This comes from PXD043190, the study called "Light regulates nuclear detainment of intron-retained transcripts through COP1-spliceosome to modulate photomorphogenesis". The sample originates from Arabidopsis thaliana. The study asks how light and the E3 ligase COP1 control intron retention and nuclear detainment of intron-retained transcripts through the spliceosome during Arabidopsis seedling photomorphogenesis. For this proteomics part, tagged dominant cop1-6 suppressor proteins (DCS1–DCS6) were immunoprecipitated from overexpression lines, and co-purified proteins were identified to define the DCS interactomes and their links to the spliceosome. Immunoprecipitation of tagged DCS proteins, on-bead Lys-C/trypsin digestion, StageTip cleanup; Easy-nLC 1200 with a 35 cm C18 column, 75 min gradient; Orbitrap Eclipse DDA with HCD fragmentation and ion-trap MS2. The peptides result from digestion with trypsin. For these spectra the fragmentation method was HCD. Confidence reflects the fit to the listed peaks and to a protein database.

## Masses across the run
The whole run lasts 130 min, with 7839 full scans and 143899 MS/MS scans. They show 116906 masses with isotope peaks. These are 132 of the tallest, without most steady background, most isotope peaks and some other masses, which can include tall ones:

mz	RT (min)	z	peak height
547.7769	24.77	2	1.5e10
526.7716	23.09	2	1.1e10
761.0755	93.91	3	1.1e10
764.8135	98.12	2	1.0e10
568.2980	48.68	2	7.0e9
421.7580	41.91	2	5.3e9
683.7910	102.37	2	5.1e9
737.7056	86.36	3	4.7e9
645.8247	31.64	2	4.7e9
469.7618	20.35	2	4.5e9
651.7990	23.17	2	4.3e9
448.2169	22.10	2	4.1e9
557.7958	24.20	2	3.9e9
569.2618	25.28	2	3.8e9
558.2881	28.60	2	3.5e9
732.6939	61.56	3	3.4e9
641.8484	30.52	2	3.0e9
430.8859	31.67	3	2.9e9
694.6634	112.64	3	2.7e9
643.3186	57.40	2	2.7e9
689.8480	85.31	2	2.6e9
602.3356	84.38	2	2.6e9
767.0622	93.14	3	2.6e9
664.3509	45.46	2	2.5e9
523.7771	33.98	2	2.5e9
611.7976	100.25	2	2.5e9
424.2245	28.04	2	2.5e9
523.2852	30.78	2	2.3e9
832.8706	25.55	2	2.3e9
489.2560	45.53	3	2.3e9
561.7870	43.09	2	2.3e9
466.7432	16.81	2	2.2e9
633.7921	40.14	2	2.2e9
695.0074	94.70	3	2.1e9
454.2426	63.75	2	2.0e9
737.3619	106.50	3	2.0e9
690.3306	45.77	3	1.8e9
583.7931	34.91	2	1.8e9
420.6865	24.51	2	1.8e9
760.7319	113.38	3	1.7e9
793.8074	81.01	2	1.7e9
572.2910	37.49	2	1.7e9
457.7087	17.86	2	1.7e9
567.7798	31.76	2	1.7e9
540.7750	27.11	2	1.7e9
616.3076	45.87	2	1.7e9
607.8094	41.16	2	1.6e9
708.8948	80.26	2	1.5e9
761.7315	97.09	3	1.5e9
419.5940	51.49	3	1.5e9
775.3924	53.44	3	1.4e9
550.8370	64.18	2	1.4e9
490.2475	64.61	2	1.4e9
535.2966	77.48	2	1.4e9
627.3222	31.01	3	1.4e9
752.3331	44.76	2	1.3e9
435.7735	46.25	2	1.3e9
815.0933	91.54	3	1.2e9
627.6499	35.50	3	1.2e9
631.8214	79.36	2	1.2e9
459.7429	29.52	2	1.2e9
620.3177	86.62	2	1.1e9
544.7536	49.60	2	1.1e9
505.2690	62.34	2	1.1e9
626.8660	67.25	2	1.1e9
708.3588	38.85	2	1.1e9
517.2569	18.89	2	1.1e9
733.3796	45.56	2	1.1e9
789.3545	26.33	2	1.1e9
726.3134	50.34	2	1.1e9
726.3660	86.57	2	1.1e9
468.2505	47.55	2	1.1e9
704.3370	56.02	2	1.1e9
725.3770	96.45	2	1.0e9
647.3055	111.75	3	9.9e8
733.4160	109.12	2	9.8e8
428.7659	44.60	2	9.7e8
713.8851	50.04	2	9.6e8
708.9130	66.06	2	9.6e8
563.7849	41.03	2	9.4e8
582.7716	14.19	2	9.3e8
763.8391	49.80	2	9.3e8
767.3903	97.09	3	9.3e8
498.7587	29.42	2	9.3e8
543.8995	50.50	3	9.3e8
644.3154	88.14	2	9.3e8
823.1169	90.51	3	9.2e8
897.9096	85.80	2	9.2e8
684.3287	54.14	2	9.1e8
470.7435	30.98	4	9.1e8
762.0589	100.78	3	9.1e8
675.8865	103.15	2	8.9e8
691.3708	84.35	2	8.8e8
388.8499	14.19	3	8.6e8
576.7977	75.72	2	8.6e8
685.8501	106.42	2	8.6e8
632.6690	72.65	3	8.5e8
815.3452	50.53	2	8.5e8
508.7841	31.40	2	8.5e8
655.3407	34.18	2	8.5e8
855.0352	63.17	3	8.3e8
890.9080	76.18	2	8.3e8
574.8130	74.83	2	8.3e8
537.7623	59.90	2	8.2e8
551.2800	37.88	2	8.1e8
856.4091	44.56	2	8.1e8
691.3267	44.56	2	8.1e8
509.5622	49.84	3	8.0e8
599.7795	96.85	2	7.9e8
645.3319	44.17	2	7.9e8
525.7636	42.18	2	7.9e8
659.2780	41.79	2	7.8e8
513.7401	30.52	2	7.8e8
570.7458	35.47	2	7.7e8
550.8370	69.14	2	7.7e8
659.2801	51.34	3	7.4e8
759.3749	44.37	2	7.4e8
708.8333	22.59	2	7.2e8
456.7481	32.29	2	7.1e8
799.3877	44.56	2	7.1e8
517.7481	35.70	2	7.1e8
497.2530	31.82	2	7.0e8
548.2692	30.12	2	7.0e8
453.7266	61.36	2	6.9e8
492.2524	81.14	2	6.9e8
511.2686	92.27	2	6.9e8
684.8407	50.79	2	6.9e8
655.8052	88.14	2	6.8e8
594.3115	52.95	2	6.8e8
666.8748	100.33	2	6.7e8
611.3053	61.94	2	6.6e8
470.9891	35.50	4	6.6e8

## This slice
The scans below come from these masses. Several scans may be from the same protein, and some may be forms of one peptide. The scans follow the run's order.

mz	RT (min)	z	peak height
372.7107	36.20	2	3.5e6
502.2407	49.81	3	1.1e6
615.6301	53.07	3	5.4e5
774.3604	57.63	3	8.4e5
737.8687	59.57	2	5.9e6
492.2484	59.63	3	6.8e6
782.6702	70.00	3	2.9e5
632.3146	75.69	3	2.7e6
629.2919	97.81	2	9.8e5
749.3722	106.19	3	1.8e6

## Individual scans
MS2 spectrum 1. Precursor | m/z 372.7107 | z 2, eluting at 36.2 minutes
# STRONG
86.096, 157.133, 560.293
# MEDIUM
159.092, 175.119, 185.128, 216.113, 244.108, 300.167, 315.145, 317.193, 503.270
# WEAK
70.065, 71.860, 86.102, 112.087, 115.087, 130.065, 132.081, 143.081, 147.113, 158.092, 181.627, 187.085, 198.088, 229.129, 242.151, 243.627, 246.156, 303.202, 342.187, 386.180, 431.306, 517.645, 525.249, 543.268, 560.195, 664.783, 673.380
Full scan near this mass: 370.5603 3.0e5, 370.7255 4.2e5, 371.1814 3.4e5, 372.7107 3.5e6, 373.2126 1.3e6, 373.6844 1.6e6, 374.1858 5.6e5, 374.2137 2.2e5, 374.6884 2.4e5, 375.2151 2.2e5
Explained peaks: 175.12 -> y1+ +R, 246.16 -> y2+ +A, 317.19 -> y3+ +A, 503.27 -> y4+ +W, 560.29 -> y5+ +G, 673.38 -> y6+ +L, 185.13 -> b2+ +AL, 242.15 -> b3+ +G, 158.09 -> y1-NH3+, 229.13 -> y2-NH3+, 300.17 -> y3-NH3+, 243.63 -> y4-NH3++, 543.27 -> y5-NH3+, 157.13 -> a2+, 115.09 -> int. AA-CO, 143.08 -> int. AA, 216.11 -> int. GW-CO, 244.11 -> int. GW, 315.15 -> int. GWA, 386.18 -> int. GWAA, 86.10 -> imm. L/I, 112.09 -> imm. R-NH3, 159.09 -> imm. W
Candidates:
1. ALGWAAR - confident

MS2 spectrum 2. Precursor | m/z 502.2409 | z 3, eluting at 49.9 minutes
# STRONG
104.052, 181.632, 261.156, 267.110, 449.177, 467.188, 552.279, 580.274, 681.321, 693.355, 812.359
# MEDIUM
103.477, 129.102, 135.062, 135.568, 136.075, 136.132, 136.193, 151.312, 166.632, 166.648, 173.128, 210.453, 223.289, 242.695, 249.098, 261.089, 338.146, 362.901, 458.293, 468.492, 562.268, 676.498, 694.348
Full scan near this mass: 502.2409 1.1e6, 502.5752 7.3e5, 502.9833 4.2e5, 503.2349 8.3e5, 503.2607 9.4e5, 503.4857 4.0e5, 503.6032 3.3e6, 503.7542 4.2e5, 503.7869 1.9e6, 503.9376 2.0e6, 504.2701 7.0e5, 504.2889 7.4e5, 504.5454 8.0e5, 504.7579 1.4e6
Explained peaks: 261.16 -> y2+ +NK, 552.28 -> y4+ +YQ, 681.32 -> y5+ +E, 812.36 -> y6+ +M, 267.11 -> b2+ +EH, 338.15 -> b3+ +A, 467.19 -> b4+ +E, 580.27 -> b5+ +L, 693.36 -> b6+ +L, 129.10 -> y1-H2O+, 249.10 -> b2-H2O+, 449.18 -> b4-H2O+, 562.27 -> b5-H2O+, 261.09 -> int. ME, 104.05 -> imm. M, 136.08 -> imm. Y
Candidates:
1. EHAELLMEYQNK - confident

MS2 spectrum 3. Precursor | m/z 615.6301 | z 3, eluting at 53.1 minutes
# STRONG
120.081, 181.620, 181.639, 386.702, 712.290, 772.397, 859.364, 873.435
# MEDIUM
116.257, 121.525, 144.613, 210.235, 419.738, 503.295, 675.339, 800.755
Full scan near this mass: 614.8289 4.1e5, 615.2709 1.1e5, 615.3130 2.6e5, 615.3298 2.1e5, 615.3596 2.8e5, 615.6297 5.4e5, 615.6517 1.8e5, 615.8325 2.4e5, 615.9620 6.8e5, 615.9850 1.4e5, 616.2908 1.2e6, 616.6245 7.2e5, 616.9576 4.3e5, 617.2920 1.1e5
Explained peaks: 503.30 -> y4+, 675.34 -> y6+ +GD, 772.40 -> y7+ +P, 386.70 -> y7++, 712.29 -> b7+, 859.36 -> b8+ +F, 120.08 -> imm. F
Candidates:
1. HADTETGFITPGDTQVR - probable

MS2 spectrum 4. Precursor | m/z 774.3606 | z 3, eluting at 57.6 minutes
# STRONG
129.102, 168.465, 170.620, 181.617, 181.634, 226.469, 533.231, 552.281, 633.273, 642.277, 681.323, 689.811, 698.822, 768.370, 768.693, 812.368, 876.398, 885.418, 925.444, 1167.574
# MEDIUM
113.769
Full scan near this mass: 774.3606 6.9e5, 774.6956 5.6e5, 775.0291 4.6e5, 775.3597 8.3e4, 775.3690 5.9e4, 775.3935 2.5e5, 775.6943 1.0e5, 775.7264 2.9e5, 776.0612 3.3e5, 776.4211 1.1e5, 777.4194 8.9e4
Compared with scan 2, the neutral mass is about 816.36 Da heavier. The peaks in common include that scan's y4+, y5+ and y6+.
Explained peaks: 552.28 -> y4+, 681.32 -> y5+ +E, 812.37 -> y6+ +M, 925.44 -> y7+ +L, 1167.57 -> y9+ +EL, 642.28 -> b11++, 698.82 -> b12++ +L, 885.42 -> b15++ +LME, 129.10 -> y1-H2O+, 533.23 -> b9-H2O++, 633.27 -> b11-H2O++, 689.81 -> b12-H2O++, 876.40 -> b15-H2O++, 768.37 -> precursor-H2O+++, 768.69 -> precursor-NH3+++
Candidates:
1. ESSVEEREHAELLMEYQNK - probable

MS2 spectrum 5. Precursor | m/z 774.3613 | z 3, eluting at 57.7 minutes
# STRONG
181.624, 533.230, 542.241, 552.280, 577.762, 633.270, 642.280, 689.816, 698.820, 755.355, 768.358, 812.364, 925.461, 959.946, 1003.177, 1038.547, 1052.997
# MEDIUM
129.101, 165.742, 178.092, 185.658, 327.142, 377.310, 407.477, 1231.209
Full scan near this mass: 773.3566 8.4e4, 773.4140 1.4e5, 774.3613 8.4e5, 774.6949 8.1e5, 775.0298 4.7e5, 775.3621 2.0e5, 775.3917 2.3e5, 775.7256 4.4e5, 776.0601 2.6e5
The same precursor as scan 4 and at about the same time. The peaks in common include that scan's b11++, b12++, y4+, y6+ and y7+.
Explained peaks: 552.28 -> y4+, 812.36 -> y6+ +ME, 925.46 -> y7+ +L, 1038.55 -> y8+ +L, 959.95 -> y15++, 1053.00 -> y17++ +SV, 542.24 -> b9++, 577.76 -> b10++ +A, 642.28 -> b11++ +E, 698.82 -> b12++ +L, 755.36 -> b13++ +L, 129.10 -> y1-H2O+, 533.23 -> b9-H2O++, 633.27 -> b11-H2O++, 689.82 -> b12-H2O++, 768.36 -> precursor-H2O+++
Candidates:
1. ESSVEEREHAELLMEYQNK - probable

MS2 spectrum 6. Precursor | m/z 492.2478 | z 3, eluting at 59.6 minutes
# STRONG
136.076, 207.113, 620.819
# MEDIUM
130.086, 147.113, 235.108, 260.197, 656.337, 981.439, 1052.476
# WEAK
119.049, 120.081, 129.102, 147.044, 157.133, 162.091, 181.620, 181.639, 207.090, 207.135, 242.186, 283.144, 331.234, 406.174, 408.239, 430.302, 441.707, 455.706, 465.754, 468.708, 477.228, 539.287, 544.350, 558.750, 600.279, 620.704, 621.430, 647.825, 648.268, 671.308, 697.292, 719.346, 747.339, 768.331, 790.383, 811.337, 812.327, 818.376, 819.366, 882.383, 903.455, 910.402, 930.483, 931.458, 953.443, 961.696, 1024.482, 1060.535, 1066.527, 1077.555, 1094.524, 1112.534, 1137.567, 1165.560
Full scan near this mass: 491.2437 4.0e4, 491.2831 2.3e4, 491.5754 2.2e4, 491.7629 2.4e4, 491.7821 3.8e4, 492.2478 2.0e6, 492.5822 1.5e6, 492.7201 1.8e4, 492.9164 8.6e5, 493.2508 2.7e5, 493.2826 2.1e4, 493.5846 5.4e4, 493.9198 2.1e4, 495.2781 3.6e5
Explained peaks: 147.11 -> y1+ +K, 260.20 -> y2+ +L, 331.23 -> y3+ +A, 430.30 -> y4+ +V, 544.35 -> y5+ +N, 408.24 -> y7++ +RD, 465.75 -> y8++ +D, 539.29 -> y9++ +F, 620.82 -> y10++ +Y, 656.34 -> y11++ +A, 235.11 -> b2+ +YA, 129.10 -> y1-H2O+, 130.09 -> y1-NH3+, 242.19 -> y2-H2O+, 1060.54 -> y9-NH3+, 647.83 -> y11-NH3++, 207.11 -> a2+, 120.08 -> imm. F, 136.08 -> imm. Y
Candidates:
1. YAYFDRDNVALK - confident

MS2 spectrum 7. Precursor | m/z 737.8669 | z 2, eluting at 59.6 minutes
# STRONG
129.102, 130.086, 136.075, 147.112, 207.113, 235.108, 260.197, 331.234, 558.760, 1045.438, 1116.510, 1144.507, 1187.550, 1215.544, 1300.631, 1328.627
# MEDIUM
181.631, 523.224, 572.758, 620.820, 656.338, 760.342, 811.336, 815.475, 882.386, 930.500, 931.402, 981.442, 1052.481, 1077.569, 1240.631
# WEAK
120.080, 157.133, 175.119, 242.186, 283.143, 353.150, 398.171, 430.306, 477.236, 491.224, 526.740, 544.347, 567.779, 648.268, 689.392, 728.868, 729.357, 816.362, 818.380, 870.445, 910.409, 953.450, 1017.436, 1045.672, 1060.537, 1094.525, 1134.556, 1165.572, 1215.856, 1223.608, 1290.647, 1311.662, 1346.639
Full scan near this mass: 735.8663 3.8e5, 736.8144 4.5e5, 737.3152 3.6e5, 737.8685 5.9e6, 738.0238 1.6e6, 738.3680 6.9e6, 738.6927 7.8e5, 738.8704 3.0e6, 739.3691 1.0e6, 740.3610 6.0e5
Same neutral mass as scan 6, at another charge and at about the same time. The peaks in common include scan 6's b2+, y1+, y2+, y3+, y4+, y5+, y10++ and y11++.
Explained peaks: 147.11 -> y1+ +K, 260.20 -> y2+ +L, 331.23 -> y3+ +A, 430.31 -> y4+ +V, 544.35 -> y5+ +N, 815.48 -> y7+ +RD, 930.50 -> y8+ +D, 1077.57 -> y9+ +F, 1240.63 -> y10+ +Y, 620.82 -> y10++, 1311.66 -> y11+ +A, 656.34 -> y11++, 235.11 -> b2+ +YA, 398.17 -> b3+ +Y, 816.36 -> b6+ +FDR, 931.40 -> b7+ +D, 1045.44 -> b8+ +N, 523.22 -> b8++, 1144.51 -> b9+ +V, 572.76 -> b9++, 1215.54 -> b10+ +A, 1328.63 -> b11+ +L, 129.10 -> y1-H2O+, 130.09 -> y1-NH3+, 242.19 -> y2-H2O+, 1060.54 -> y9-NH3+, 1223.61 -> y10-NH3+, 207.11 -> a2+, 1017.44 -> a8+, 1116.51 -> a9+, 1187.55 -> a10+, 1300.63 -> a11+, 728.87 -> precursor-H2O++, 729.36 -> precursor-NH3++, 120.08 -> imm. F, 136.08 -> imm. Y
Candidates:
1. YAYFDRDNVALK - confident

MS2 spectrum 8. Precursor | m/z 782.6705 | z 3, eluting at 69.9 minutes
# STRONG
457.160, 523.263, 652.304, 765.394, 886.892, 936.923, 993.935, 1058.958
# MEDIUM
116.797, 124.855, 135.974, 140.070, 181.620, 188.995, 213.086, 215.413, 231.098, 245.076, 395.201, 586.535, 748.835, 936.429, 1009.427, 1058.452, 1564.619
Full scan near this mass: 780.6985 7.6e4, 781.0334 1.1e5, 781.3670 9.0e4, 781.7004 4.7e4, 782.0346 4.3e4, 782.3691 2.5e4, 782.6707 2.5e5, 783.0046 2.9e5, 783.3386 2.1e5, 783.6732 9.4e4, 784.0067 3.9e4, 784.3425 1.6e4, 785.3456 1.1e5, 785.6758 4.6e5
Explained peaks: 395.20 -> y3+ +YGR, 523.26 -> y4+ +Q, 652.30 -> y5+ +E, 765.39 -> y6+ +I, 748.84 -> y12++, 886.89 -> y14++ +FE, 936.43 -> y15++ +V, 993.94 -> y16++ +D, 1058.45 -> y17++ +E, 231.10 -> b2+ +ET, 213.09 -> b2-H2O+, 457.16 -> b4-H2O+, 1564.62 -> b13-NH3+, 245.08 -> int. ED, 936.92 -> y15++ 13C, 1058.96 -> y17++ 13C
Candidates:
1. ETEDVFERSEDEDIEQYGR - confident

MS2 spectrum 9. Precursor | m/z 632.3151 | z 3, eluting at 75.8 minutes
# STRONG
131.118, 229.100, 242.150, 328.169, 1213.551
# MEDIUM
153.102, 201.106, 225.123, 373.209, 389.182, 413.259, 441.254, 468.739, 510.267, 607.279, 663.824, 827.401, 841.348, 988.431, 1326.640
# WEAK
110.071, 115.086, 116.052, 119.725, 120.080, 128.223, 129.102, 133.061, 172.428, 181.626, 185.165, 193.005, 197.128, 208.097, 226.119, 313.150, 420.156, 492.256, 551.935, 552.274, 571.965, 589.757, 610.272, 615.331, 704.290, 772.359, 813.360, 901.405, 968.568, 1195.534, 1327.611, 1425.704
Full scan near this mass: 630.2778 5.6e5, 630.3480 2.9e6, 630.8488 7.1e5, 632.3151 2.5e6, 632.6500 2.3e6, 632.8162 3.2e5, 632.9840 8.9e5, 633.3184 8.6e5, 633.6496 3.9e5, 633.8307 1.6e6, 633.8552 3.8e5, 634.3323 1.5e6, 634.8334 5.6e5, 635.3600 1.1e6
Explained peaks: 373.21 -> y3+ +PEK, 510.27 -> y4+ +H, 313.15 -> y5++ +D, 772.36 -> y6+ +F, 901.41 -> y7+ +E, 988.43 -> y8+ +S, 1213.55 -> y10+ +PQ, 607.28 -> y10++, 1326.64 -> y11+ +L, 663.82 -> y11++, 1425.70 -> y12+ +V, 827.40 -> y14++ +PM, 551.94 -> y14+++, 242.15 -> b2+ +LQ, 129.10 -> y1-H2O+, 492.26 -> y4-H2O+, 1195.53 -> y10-H2O+, 225.12 -> b2-NH3+, 201.11 -> int. PM-CO, 226.12 -> int. QP, 229.10 -> int. PM, 328.17 -> int. PMV, 441.25 -> int. PMVL, 704.29 -> int. PQSEFD, 110.07 -> imm. H, 120.08 -> imm. F, 552.27 -> y14+++ 13C
Candidates:
1. LQPMVLPQSEFDHPEK - confident

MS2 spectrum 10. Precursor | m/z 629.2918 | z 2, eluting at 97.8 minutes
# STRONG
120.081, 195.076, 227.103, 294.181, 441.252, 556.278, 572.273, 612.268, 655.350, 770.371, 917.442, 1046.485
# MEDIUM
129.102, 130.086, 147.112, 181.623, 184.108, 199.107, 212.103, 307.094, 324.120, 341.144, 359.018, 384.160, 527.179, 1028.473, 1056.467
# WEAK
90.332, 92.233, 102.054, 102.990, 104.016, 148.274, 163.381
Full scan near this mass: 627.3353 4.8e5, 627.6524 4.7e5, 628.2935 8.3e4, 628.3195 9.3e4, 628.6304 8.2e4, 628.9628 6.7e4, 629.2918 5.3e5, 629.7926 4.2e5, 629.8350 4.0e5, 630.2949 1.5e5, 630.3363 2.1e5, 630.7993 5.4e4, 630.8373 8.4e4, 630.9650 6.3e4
Explained peaks: 147.11 -> y1+ +K, 294.18 -> y2+ +F, 441.25 -> y3+ +F, 556.28 -> y4+ +D, 655.35 -> y5+ +V, 770.37 -> y6+ +D, 917.44 -> y7+ +F, 1046.49 -> y8+ +E, 572.27 -> y9++ +P, 212.10 -> b2+ +NP, 341.14 -> b3+ +E, 129.10 -> y1-H2O+, 130.09 -> y1-NH3+, 1028.47 -> y8-H2O+, 195.08 -> b2-NH3+, 324.12 -> b3-NH3+, 184.11 -> a2+, 199.11 -> int. PE-CO, 227.10 -> int. PE, 102.05 -> imm. E, 120.08 -> imm. F
Candidates:
1. NPEFDVDFFK - confident

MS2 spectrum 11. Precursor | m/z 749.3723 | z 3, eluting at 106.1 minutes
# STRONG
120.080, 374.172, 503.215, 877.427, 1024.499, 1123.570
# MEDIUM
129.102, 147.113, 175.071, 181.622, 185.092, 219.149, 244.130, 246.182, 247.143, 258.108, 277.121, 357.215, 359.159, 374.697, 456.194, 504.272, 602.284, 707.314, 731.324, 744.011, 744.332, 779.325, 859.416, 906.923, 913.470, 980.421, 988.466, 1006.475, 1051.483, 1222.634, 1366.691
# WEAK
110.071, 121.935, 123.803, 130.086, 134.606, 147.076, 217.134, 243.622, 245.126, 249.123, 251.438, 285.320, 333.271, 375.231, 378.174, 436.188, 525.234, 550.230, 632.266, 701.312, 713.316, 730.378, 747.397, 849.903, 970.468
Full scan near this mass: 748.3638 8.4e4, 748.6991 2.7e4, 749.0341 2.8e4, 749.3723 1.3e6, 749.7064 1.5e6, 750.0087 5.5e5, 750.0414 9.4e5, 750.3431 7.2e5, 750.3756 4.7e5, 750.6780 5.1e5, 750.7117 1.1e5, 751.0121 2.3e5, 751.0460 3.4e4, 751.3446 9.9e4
Explained peaks: 147.11 -> y1+ +K, 246.18 -> y2+ +V, 375.23 -> y3+ +E, 504.27 -> y4+ +E, 374.70 -> y6++ +PF, 877.43 -> y7+ +E, 1366.69 -> y12+, 175.07 -> b2+ +SS, 1024.50 -> b11+, 1123.57 -> b12+ +V, 1222.63 -> b13+ +V, 129.10 -> y1-H2O+, 130.09 -> y1-NH3+, 357.22 -> y3-H2O+, 730.38 -> y6-H2O+, 859.42 -> y7-H2O+, 258.11 -> b3-H2O+, 359.16 -> b4-H2O+, 1006.48 -> b11-H2O+, 147.08 -> a2+, 219.15 -> int. VF-CO, 244.13 -> int. SGV, 247.14 -> int. VF, 249.12 -> int. FE-CO, 277.12 -> int. FE, 374.17 -> int. FEP, 503.22 -> int. EPFE, 602.28 -> int. PFEEV, 120.08 -> imm. F
Candidates:
1. SSTTTTSTLSGVVFEPFEEVK - confident

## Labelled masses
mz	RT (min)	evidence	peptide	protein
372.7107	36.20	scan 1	ALGWAAR	CAD4
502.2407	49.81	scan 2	EHAELLMEYQNK	FER3
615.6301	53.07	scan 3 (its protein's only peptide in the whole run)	HADTETGFITPGDTQVR	NRPB1 (rests on one peptide)
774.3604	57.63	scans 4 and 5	ESSVEEREHAELLMEYQNK	FER3
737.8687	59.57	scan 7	YAYFDRDNVALK	FER3
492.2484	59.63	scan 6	YAYFDRDNVALK	FER3
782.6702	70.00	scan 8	ETEDVFERSEDEDIEQYGR	SAE2
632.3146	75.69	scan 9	LQPMVLPQSEFDHPEK	FER3
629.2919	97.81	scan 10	NPEFDVDFFK	SAE2
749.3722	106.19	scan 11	SSTTTTSTLSGVVFEPFEEVK	FER3

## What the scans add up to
- Scans 2, 4, 5, 6, 7, 9 and 11: 5 peptides of Ferritin-3, chloroplastic (FER3, Q9LYN2). These scans cover residues 52-72, 117-128, 136-154 and 161-176 of its 259 residues.
- Scans 8 and 10: 2 peptides of SUMO-activating enzyme subunit 2 (SAE2, Q9SJT1). These scans cover residues 93-102 and 215-233 of its 700 residues.